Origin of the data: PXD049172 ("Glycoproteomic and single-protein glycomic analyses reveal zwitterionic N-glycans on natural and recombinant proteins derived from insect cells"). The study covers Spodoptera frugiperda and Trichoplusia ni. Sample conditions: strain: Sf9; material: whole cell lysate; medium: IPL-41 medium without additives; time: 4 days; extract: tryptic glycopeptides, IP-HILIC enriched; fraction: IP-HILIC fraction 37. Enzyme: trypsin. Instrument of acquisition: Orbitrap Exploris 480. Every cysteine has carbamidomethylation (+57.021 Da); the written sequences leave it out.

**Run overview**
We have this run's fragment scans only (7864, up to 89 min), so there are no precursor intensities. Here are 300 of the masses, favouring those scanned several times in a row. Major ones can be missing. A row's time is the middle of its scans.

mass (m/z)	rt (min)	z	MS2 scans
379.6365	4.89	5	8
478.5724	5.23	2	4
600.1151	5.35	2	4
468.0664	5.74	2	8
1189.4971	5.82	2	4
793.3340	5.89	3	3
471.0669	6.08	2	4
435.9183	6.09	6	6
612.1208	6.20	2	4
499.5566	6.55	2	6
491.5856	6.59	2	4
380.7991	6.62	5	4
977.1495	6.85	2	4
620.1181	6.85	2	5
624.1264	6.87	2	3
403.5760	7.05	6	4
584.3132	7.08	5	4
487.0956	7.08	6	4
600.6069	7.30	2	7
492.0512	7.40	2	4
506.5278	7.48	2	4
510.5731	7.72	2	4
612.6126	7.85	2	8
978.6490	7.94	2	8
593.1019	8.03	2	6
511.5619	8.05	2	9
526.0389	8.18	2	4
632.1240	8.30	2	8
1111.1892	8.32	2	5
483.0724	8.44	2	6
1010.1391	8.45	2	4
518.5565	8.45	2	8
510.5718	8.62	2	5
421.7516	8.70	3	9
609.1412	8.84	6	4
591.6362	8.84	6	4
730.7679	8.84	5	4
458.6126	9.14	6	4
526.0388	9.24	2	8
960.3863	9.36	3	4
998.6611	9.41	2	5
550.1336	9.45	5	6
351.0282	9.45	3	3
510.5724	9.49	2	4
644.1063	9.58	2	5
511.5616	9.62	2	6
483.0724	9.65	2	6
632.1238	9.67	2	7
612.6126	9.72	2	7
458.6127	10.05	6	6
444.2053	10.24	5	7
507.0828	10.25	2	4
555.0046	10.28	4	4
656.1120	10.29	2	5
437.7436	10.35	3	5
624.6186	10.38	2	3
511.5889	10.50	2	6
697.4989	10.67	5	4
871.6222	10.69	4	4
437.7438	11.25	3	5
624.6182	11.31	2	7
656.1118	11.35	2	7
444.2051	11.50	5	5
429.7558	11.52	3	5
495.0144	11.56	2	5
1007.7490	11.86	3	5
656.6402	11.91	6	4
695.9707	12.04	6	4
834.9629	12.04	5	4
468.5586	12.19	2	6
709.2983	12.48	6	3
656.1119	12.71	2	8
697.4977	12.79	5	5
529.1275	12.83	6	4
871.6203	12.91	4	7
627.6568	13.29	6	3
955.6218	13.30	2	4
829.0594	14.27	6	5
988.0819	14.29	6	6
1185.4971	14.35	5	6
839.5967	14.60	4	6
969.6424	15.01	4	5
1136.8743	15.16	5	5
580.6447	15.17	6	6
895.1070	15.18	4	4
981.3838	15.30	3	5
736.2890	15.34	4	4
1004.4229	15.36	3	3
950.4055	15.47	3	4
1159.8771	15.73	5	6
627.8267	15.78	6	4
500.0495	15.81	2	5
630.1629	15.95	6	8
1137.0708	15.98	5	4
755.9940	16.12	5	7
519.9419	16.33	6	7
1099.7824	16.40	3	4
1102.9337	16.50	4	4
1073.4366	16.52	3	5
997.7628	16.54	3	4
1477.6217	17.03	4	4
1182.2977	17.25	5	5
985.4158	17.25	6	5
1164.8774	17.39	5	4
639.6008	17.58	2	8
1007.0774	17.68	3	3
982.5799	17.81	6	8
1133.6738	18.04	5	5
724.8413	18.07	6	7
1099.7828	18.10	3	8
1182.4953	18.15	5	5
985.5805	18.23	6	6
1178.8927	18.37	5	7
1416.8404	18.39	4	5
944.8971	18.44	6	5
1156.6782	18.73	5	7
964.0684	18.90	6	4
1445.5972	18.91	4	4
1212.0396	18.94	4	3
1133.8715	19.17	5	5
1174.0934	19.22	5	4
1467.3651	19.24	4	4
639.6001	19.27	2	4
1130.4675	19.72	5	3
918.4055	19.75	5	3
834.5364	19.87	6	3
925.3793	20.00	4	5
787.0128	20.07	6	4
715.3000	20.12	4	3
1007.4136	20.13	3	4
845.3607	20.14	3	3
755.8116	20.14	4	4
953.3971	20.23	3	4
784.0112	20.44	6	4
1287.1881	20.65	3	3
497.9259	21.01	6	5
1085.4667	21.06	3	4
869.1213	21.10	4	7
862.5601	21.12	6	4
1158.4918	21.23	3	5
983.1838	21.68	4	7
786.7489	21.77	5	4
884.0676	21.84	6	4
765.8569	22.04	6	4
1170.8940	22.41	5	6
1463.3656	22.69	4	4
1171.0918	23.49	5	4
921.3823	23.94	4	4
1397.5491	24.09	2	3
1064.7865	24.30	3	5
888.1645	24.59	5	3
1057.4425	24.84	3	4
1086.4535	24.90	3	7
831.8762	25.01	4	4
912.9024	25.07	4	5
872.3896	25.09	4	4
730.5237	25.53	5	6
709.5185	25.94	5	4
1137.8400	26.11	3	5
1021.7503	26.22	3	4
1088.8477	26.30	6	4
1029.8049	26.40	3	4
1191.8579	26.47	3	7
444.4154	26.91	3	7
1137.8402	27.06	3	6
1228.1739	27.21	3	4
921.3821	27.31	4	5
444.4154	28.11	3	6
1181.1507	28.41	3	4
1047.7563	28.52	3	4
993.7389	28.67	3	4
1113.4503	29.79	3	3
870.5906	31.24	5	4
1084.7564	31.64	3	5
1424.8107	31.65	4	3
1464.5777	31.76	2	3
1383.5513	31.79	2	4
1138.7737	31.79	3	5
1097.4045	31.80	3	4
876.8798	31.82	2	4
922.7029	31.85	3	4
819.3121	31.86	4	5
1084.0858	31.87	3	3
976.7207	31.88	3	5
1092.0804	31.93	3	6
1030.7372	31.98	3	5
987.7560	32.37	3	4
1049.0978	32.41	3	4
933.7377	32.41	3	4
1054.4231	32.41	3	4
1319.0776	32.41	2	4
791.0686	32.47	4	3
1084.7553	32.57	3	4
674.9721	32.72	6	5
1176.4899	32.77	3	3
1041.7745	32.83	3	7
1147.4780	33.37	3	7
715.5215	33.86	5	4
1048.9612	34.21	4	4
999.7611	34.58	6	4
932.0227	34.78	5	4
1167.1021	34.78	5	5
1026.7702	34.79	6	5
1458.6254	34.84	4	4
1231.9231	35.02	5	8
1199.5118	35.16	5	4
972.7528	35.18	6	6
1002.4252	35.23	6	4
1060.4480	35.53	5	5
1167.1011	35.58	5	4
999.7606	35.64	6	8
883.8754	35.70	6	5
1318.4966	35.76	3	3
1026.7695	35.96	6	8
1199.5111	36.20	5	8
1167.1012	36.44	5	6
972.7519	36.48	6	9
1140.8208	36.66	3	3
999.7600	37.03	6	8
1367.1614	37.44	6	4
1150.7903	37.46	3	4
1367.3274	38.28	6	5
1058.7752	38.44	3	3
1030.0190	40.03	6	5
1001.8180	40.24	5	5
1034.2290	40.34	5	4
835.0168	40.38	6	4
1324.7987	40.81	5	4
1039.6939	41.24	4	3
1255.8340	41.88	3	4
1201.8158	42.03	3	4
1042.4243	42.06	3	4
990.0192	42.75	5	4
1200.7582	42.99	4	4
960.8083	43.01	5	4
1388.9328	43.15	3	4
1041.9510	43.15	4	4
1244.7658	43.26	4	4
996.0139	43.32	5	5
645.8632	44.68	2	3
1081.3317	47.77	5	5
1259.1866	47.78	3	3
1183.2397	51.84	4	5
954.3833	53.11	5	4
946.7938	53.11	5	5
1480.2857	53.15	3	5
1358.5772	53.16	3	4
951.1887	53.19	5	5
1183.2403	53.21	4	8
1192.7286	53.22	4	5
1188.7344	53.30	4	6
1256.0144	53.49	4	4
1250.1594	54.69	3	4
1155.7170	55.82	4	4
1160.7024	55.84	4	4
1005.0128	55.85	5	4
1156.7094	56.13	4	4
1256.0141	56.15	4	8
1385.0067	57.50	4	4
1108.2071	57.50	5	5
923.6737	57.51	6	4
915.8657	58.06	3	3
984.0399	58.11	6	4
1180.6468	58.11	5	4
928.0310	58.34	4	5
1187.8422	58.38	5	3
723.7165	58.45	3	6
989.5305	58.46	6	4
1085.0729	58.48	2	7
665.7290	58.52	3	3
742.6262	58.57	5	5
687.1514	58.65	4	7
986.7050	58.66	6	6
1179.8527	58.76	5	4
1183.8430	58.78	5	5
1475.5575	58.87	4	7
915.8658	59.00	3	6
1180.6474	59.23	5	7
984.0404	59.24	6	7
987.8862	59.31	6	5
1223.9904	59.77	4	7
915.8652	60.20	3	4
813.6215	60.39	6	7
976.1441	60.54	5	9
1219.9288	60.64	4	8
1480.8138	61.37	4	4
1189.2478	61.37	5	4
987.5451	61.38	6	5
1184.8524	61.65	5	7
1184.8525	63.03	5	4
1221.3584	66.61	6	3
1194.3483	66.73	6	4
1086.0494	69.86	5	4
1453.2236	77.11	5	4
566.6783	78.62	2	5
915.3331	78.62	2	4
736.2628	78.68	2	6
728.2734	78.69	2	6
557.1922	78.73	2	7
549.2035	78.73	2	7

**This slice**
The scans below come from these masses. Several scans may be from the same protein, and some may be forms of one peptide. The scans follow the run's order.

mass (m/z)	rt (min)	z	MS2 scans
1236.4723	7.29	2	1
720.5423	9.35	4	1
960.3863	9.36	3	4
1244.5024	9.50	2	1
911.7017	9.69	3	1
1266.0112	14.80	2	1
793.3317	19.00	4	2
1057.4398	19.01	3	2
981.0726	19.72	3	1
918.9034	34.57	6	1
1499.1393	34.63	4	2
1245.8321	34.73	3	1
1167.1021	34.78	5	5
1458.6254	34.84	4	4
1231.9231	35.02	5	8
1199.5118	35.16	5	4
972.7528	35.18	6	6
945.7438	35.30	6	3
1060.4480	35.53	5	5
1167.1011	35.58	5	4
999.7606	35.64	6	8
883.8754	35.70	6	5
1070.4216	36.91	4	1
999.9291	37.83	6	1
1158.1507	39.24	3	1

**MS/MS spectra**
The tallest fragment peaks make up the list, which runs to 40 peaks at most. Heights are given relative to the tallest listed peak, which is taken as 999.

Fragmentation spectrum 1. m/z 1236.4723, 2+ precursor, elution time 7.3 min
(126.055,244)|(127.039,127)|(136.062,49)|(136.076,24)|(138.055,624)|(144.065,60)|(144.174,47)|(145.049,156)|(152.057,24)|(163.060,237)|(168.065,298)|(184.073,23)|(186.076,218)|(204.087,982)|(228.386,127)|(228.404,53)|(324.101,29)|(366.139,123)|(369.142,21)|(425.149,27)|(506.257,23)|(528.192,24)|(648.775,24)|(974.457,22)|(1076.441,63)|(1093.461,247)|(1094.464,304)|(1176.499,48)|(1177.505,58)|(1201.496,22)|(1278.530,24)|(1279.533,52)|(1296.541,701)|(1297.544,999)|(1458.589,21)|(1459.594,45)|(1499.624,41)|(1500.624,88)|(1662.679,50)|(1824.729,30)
Proposed sequence: YCTYSN(+1378.48)GTK (probable, 90%)
Protein: Cathepsin B-like (LOC118264335, A0A9R0CXK9)
Annotated peaks:
mz,ion
1297.544,Y1 M+1
204.087,HexNAc oxonium
1296.541,Y1
138.055,HexNAc fragment oxonium
1094.464,Y0 M+1
168.065,HexNAc-2H2O oxonium
1093.461,Y0
186.076,HexNAc-H2O oxonium
366.139,HexHexNAc oxonium
144.065,HexNAc fragment oxonium
1499.624,Y2
324.101,b2
425.149,b3
648.775,Y1++
528.192,Hex2HexNAc oxonium
136.076,immonium Y
506.257,y5

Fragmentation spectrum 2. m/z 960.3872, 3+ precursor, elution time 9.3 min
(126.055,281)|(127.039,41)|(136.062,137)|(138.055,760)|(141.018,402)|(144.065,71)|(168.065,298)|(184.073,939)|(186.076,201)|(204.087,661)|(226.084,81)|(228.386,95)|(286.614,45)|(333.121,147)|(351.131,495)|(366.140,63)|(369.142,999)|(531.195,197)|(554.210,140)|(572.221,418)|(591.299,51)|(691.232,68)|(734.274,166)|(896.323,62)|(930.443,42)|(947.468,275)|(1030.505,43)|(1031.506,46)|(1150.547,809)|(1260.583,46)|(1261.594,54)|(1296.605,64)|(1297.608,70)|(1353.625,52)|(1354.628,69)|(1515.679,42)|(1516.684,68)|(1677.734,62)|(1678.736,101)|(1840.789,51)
Proposed sequence: no reliable match

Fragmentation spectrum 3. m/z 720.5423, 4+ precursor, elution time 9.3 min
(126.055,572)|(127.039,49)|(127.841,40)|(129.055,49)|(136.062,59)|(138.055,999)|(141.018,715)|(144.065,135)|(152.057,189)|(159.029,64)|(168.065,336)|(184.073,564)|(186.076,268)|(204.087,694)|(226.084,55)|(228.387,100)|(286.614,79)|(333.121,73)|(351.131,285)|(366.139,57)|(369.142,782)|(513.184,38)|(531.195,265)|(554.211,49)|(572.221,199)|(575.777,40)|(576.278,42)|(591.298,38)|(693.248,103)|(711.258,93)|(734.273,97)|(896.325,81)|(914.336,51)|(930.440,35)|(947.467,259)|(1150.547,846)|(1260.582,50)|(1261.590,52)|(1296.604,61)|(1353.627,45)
Proposed sequence: none found

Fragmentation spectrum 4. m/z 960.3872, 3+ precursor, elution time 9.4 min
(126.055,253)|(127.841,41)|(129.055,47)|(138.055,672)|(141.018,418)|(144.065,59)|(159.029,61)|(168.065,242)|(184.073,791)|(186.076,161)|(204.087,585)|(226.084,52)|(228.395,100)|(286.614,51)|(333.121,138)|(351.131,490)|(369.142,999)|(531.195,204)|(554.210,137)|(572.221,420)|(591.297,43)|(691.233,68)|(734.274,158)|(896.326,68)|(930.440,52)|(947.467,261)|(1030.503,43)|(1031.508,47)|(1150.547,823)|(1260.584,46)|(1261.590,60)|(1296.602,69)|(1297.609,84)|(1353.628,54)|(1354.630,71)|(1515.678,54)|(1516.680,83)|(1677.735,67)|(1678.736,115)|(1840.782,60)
Proposed sequence: not identified

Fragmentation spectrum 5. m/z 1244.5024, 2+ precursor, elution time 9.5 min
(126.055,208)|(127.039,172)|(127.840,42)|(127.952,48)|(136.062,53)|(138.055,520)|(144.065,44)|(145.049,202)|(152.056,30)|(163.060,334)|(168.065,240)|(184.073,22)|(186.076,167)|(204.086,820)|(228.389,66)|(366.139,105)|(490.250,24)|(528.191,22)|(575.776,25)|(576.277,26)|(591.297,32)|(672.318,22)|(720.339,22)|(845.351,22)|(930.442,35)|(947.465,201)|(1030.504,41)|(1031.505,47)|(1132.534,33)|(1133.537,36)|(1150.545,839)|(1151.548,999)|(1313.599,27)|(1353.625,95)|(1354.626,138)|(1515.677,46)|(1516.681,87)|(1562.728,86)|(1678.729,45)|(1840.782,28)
Proposed sequence: IN(+1540.53)ETDVEK (probable, 90%)
Protein: 27 kDa hemolymph protein isoform X1 (LOC118281180, A0A9R0ESY5)
Annotated peaks:
mz,ion
1151.548,Y1 M+1
1150.545,Y1
204.086,HexNAc oxonium
138.055,HexNAc fragment oxonium
168.065,HexNAc-2H2O oxonium
947.465,Y0
186.076,HexNAc-H2O oxonium
1354.626,Y2 M+1
366.139,HexHexNAc oxonium
1353.625,Y2
1515.677,Y3
144.065,HexNAc fragment oxonium
591.297,y5
576.277,Y1++ M+1
575.776,Y1++
490.250,y4
720.339,y6
528.191,Hex2HexNAc oxonium
672.318,b6

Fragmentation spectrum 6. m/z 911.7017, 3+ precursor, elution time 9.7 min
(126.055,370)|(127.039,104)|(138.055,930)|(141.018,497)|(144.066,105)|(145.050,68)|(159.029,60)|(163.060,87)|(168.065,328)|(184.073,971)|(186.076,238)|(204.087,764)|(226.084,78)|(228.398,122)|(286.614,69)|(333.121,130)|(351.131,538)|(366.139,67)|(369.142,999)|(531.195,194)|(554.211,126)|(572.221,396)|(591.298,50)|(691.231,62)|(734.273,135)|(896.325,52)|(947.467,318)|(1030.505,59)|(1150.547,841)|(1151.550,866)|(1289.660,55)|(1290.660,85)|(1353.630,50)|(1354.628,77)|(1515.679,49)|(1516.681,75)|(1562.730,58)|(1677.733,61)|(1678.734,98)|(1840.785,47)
Proposed sequence: not identified

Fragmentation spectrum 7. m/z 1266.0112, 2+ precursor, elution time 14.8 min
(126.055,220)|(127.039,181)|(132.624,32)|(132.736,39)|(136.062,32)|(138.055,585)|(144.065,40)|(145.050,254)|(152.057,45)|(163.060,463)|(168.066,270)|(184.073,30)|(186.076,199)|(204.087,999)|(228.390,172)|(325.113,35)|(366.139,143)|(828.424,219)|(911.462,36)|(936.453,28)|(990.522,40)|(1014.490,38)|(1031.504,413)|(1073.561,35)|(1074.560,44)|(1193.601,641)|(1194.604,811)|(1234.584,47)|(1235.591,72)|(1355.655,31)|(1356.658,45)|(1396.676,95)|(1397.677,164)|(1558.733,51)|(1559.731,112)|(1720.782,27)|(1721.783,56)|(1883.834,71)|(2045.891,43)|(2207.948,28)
Proposed sequence: no reliable match

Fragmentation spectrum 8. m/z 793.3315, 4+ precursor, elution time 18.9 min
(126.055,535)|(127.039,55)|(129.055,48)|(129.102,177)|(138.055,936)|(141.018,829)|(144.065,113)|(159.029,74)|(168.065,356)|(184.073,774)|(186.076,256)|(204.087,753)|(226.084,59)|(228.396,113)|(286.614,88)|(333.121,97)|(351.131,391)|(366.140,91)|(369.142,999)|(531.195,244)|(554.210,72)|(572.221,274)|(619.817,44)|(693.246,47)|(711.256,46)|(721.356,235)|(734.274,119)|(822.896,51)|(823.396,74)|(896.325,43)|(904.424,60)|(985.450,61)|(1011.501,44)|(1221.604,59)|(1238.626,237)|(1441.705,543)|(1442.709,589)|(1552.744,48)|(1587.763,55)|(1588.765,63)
Proposed sequence: no confident match

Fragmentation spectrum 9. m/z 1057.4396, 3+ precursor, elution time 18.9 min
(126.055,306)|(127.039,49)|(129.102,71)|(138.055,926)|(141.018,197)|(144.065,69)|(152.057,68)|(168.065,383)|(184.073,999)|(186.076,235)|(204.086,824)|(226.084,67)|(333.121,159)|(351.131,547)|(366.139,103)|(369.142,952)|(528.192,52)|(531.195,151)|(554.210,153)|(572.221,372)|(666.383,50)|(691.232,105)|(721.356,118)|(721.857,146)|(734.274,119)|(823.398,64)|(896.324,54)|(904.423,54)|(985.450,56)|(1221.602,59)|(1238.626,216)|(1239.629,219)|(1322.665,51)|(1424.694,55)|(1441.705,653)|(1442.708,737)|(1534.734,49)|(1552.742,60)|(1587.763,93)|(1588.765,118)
Proposed sequence: unassigned

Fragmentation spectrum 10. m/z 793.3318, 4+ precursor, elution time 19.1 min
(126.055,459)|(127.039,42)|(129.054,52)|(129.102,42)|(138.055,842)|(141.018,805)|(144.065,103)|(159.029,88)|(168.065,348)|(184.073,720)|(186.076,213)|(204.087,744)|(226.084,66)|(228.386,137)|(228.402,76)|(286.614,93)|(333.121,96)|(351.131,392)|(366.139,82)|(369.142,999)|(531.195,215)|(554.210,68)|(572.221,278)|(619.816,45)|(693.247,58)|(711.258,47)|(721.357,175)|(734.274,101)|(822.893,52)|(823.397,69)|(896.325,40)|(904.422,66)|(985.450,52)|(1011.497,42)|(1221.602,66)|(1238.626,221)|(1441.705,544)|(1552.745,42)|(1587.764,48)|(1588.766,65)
Proposed sequence: no reliable match

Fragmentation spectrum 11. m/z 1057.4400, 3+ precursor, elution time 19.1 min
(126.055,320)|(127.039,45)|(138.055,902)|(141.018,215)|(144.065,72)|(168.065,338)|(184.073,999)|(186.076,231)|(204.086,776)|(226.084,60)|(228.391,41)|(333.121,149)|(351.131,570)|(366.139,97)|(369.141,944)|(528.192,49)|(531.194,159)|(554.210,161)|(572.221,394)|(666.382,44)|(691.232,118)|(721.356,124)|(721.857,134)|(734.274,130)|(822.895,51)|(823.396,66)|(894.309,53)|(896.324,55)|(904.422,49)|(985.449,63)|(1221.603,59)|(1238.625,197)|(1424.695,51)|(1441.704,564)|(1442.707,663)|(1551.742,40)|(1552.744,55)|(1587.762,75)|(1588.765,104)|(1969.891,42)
Proposed sequence: no confident match

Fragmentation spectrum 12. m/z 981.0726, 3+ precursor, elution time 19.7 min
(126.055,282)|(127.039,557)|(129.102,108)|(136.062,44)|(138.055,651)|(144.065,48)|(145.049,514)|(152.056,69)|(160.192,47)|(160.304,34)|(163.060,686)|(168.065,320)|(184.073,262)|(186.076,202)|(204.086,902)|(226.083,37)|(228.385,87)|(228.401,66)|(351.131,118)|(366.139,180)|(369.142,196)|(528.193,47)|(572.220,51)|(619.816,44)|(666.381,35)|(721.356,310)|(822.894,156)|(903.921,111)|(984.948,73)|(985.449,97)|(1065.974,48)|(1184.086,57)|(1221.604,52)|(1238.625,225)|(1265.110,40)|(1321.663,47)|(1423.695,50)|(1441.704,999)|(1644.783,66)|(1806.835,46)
Proposed sequence: no peptide assigned

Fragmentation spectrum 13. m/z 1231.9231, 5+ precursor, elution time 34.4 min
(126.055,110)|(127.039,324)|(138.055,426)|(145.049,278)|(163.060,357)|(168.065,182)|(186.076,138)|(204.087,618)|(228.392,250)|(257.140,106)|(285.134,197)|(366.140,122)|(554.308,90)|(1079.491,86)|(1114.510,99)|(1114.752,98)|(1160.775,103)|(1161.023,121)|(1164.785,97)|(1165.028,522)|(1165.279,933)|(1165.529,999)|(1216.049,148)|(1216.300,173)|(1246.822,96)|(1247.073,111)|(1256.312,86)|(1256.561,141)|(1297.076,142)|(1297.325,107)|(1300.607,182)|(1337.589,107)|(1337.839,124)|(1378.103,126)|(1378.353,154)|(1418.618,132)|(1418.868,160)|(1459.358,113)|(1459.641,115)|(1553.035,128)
Proposed sequence: unassigned

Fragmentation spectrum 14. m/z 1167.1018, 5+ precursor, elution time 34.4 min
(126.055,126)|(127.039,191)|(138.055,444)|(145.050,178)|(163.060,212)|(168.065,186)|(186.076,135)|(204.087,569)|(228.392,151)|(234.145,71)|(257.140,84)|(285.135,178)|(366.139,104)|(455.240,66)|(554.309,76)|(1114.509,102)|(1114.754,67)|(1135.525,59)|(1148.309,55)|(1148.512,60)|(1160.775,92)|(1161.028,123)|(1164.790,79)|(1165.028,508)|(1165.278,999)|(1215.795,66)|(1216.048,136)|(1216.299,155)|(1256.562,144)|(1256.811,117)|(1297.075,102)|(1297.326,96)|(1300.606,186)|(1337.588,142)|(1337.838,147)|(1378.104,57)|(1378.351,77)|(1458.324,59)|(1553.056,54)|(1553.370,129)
Proposed sequence: unknown

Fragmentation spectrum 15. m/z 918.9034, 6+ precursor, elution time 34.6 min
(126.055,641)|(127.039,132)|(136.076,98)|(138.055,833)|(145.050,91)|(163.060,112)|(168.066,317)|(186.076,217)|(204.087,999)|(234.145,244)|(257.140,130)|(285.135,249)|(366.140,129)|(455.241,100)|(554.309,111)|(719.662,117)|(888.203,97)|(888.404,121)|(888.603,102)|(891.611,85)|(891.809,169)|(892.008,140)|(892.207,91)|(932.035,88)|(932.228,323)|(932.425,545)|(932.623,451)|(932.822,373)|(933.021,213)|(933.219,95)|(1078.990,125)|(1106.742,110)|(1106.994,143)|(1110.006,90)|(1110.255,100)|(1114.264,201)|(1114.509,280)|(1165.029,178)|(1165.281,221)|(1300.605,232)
Proposed sequence: no peptide assigned

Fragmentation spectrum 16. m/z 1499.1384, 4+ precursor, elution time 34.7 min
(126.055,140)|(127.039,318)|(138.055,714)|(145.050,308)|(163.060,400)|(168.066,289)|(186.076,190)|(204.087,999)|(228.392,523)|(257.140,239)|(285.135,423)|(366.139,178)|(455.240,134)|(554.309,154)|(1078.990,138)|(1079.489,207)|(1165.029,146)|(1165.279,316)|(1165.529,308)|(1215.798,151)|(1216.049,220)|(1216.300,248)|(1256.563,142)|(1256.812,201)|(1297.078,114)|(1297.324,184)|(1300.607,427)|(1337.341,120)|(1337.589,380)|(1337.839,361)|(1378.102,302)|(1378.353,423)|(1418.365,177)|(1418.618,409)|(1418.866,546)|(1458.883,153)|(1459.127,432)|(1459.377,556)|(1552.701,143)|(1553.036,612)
Proposed sequence: unassigned

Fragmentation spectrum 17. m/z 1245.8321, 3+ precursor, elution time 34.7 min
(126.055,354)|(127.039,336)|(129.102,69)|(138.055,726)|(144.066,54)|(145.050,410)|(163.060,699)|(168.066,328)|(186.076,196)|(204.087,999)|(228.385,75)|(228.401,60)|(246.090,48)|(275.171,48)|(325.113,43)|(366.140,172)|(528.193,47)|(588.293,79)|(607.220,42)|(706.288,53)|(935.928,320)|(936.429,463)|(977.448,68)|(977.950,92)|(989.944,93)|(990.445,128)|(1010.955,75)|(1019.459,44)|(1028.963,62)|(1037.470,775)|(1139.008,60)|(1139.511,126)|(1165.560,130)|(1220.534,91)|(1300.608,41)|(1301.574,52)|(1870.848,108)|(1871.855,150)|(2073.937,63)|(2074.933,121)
Proposed sequence: N(+1864.63)MTEMVKPCFSAAEQK (probable, 90%)
Protein: 27 kDa hemolymph protein isoform X1 (LOC118281180, A0A9R0ESY5)
Annotated peaks:
mz,ion
204.087,HexNAc oxonium
1037.470,y9
138.055,HexNAc fragment oxonium
936.429,Y0++ M+1
168.066,HexNAc-2H2O oxonium
935.928,Y0++
186.076,HexNAc-H2O oxonium
366.140,HexHexNAc oxonium
1871.855,Y0 M+1
1165.560,y10
1139.511,Y2++ M+1
2074.933,Y1 M+1
1870.848,Y0
1220.534,b10-H2O
129.102,y1-H2O
2073.937,Y1
1139.008,Y2++
144.066,HexNAc fragment oxonium
706.288,b6
246.090,b2
275.171,y2
528.193,Hex2HexNAc oxonium
1019.459,y9-H2O
607.220,b5

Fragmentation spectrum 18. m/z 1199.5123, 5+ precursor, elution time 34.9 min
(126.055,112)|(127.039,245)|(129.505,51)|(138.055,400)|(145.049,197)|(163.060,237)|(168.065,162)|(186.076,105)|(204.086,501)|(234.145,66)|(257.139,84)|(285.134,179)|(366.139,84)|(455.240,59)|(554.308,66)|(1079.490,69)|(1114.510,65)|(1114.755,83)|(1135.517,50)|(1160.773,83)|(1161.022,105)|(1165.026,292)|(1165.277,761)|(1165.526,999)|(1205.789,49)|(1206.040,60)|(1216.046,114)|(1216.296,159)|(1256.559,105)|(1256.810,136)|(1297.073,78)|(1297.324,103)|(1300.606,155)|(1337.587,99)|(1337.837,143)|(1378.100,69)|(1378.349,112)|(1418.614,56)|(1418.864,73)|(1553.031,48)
Proposed sequence: no peptide assigned

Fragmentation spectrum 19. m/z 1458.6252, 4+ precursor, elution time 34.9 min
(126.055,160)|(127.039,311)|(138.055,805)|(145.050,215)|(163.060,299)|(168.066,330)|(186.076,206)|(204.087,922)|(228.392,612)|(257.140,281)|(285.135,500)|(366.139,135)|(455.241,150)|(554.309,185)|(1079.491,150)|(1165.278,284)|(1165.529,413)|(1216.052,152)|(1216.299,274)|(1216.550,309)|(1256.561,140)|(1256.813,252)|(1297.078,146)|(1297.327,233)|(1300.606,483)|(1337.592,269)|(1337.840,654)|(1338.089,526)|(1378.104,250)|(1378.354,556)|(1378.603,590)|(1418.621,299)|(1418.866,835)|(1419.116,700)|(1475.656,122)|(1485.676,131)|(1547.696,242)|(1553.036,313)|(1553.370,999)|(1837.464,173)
Proposed sequence: unidentified

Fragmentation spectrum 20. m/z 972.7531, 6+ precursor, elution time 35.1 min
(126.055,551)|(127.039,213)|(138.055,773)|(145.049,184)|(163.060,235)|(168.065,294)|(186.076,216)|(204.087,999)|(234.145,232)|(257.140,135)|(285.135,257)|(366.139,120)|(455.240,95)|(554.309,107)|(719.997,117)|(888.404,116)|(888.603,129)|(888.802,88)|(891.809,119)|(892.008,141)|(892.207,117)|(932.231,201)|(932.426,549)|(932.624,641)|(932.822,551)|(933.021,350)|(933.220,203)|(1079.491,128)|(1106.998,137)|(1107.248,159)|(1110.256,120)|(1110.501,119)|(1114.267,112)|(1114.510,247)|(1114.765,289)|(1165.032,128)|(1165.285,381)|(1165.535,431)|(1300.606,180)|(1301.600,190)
Proposed sequence: no peptide assigned

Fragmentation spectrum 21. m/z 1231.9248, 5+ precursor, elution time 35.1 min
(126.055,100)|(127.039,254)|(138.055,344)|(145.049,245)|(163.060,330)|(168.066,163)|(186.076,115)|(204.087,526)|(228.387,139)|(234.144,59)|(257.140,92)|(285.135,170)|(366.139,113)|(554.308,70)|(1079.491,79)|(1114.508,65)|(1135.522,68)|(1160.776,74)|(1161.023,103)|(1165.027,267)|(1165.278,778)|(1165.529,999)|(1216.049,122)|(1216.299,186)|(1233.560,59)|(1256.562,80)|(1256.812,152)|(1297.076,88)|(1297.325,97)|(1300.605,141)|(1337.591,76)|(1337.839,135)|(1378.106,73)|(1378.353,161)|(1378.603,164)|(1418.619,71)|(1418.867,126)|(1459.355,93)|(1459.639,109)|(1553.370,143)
Proposed sequence: unidentified

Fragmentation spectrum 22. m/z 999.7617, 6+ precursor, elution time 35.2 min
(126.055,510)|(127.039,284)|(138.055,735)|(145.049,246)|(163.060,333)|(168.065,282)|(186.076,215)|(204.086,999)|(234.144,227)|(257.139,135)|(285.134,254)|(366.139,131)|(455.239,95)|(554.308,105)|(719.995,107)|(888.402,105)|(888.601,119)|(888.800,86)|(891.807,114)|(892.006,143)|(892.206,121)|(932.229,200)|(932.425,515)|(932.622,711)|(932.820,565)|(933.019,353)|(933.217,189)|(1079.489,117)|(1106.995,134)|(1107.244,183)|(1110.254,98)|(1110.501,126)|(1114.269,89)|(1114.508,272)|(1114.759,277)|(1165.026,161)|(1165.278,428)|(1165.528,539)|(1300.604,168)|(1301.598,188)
Proposed sequence: no confident match

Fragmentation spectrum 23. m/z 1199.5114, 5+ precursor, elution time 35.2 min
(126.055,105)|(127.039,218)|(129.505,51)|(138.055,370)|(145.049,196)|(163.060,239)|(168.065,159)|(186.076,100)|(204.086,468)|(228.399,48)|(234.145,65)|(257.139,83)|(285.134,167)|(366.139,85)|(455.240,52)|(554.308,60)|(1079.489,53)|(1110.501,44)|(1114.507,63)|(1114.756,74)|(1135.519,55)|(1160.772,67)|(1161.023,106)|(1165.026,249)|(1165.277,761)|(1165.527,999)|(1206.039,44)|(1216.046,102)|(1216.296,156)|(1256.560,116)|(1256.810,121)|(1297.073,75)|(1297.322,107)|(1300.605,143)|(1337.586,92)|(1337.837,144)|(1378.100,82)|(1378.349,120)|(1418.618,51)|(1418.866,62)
Proposed sequence: no confident match

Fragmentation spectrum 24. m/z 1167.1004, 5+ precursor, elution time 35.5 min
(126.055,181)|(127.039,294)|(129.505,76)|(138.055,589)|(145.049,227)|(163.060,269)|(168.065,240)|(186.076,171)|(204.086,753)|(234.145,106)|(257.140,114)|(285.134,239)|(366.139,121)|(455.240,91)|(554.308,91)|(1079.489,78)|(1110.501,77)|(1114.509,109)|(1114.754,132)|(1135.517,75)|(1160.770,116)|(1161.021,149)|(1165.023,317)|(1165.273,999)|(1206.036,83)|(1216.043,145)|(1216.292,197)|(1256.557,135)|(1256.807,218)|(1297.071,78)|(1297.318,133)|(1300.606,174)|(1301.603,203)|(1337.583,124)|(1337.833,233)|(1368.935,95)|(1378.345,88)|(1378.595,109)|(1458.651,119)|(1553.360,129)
Proposed sequence: unknown

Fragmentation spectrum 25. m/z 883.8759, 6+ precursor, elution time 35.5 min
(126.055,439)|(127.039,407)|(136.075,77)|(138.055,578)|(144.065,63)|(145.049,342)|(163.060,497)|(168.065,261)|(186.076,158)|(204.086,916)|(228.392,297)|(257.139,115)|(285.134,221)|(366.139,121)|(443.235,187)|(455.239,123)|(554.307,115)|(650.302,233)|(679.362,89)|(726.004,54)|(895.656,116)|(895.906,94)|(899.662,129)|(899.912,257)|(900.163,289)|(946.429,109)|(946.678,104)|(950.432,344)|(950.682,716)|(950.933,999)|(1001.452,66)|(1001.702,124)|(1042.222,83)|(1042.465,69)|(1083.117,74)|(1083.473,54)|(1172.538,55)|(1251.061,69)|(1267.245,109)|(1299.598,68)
Proposed sequence: HFGLVSGGSYN(+1702.58)SSQGCRPYEIPPCEHHVPGNR (probable, 90%)
Protein: Cathepsin B-like (LOC118264335, A0A9R0CXK9)
Annotated peaks:
mz,ion
950.933,Y1++++ M+2
204.086,HexNAc oxonium
950.682,Y1++++ M+1
138.055,HexNAc fragment oxonium
950.432,Y1++++
900.163,Y0++++ M+2
168.065,HexNAc-2H2O oxonium
899.912,Y0++++ M+1
650.302,y11++
285.134,b2
443.235,y4
186.076,HexNAc-H2O oxonium
899.662,Y0++++
455.239,b4
366.139,HexHexNAc oxonium
257.139,a2
554.307,b5
946.429,b18++
679.362,y6
136.075,immonium Y
1299.598,y11
144.065,HexNAc fragment oxonium
1083.473,b20-H2O++

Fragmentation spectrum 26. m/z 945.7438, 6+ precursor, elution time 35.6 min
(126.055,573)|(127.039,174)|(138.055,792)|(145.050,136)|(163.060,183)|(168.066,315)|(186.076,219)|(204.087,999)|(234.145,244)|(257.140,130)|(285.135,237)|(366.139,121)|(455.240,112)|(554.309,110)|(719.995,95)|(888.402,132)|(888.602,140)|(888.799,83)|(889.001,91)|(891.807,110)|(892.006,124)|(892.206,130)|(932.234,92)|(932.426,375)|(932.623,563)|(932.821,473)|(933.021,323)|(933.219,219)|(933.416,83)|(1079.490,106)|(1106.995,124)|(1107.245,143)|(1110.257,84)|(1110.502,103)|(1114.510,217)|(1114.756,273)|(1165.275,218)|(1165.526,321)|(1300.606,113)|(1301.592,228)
Proposed sequence: none found

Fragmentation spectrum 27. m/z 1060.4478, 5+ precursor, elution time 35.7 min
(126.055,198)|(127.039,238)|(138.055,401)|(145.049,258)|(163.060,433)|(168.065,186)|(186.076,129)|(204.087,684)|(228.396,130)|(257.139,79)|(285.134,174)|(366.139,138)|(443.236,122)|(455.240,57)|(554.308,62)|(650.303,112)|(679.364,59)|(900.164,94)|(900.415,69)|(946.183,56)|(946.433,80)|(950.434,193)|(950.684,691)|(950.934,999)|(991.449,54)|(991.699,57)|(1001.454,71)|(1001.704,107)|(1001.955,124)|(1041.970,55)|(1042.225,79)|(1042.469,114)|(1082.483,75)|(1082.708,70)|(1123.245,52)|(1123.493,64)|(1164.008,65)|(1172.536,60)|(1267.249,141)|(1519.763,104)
Proposed sequence: none found

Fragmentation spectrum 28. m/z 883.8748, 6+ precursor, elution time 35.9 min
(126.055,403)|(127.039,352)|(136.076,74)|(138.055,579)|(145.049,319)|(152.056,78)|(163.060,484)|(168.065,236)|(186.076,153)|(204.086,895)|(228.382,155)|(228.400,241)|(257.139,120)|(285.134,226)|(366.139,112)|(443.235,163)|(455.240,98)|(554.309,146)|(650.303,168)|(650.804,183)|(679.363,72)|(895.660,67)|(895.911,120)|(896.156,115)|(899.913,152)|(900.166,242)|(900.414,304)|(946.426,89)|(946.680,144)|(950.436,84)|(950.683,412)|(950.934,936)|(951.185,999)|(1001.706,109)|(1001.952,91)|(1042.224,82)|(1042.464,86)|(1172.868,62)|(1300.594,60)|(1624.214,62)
Proposed sequence: not identified

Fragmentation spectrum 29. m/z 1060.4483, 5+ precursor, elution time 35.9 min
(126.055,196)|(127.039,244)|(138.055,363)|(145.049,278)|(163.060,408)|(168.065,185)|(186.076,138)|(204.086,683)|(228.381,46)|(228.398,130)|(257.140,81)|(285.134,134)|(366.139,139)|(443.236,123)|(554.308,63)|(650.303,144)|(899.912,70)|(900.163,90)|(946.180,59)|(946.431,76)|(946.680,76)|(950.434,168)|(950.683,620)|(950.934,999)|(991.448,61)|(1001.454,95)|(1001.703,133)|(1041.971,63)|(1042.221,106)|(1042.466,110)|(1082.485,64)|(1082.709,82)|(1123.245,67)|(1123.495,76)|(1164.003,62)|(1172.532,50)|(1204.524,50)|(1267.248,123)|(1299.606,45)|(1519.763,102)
Proposed sequence: none found

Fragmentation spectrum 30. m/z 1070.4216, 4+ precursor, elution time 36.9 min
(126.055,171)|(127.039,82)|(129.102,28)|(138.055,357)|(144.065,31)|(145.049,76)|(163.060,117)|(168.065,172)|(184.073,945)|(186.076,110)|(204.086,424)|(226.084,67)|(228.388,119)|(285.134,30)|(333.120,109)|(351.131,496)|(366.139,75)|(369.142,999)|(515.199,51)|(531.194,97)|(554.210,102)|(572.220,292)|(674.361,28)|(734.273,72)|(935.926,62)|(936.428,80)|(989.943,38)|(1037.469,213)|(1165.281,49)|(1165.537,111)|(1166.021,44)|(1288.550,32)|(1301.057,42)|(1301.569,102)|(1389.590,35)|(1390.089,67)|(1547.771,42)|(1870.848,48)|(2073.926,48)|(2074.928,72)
Proposed sequence: none found

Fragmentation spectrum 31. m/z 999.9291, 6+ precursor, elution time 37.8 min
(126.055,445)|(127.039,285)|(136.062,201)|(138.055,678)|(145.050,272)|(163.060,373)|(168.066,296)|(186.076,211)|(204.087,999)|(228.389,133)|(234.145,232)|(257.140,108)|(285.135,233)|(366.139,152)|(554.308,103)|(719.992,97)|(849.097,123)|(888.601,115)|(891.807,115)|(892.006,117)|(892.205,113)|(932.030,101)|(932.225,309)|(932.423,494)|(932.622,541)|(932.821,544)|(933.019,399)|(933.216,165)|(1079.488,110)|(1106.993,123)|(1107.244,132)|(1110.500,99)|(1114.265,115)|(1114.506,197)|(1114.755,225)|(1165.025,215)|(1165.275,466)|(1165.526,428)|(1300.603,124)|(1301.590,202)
Proposed sequence: unassigned

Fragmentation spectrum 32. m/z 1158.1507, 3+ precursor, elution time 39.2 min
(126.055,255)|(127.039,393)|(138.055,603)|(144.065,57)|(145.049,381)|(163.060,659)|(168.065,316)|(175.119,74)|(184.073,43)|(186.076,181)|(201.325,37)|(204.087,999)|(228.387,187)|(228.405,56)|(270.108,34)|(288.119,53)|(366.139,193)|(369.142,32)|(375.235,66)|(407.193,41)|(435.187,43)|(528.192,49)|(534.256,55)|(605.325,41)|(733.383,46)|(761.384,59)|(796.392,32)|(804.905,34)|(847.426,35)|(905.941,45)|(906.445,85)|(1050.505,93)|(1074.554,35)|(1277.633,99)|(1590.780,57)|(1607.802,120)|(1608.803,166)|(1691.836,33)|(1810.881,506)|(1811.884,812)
Proposed sequence: ATDFVNIN(+1864.63)QTESIR (probable, 90%)
Protein: SFRICE_005211 (SFRICE_005211, A0A2H1WXQ5)
Annotated peaks:
mz,ion
204.087,HexNAc oxonium
1811.884,Y1 M+1
138.055,HexNAc fragment oxonium
1810.881,Y1
168.065,HexNAc-2H2O oxonium
366.139,HexHexNAc oxonium
186.076,HexNAc-H2O oxonium
1608.803,Y0 M+1
1607.802,Y0
906.445,Y1++ M+1
175.119,y1
375.235,y3
761.384,b7
144.065,HexNAc fragment oxonium
534.256,b5
288.119,b3
528.192,Hex2HexNAc oxonium
733.383,y6
905.941,Y1++
435.187,b4
605.325,y5
407.193,a4
1074.554,y9
847.426,y7
270.108,b3-H2O

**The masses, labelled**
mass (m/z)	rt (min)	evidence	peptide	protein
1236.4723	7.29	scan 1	YCTYSN(+1378.48)GTK	Cathepsin B-like (A0A9R0CXK9)
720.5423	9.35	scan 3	no label	-
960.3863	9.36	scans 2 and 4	no label	-
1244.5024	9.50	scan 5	IN(+1540.53)ETDVEK	27 kDa hemolymph protein isoform X1 (A0A9R0ESY5)
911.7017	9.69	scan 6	no label	-
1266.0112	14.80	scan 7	no label	-
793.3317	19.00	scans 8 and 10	no label	-
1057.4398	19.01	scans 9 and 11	no label	-
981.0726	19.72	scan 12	no label	-
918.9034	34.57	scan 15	no label	-
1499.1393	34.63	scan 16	no label	-
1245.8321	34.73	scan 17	N(+1864.63)MTEMVKPCFSAAEQK	27 kDa hemolymph protein isoform X1 (A0A9R0ESY5)
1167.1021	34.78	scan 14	no label	-
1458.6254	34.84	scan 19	no label	-
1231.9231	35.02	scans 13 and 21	no label	-
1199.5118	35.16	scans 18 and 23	no label	-
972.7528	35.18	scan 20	no label	-
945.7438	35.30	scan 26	no label	-
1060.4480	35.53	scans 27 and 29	no label	-
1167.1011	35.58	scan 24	no label	-
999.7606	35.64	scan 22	no label	-
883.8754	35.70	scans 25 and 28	HFGLVSGGSYN(+1702.58)SSQGCRPYEIPPCEHHVPGNR	Cathepsin B-like (A0A9R0CXK9)
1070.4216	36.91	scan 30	no label	-
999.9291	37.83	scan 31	no label	-
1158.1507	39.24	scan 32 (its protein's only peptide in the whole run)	ATDFVNIN(+1864.63)QTESIR	SFRICE_005211 (A0A2H1WXQ5) (rests on one peptide)

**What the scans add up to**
- Scans 1 and 25: 2 peptides of Cathepsin B-like (LOC118264335, A0A9R0CXK9). These scans cover residues 128-136 and 170-201 of its 341 residues.
- Scans 5 and 17: 2 peptides of 27 kDa hemolymph protein isoform X1 (LOC118281180, A0A9R0ESY5). These scans cover residues 39-46 and 124-139 of its 302 residues.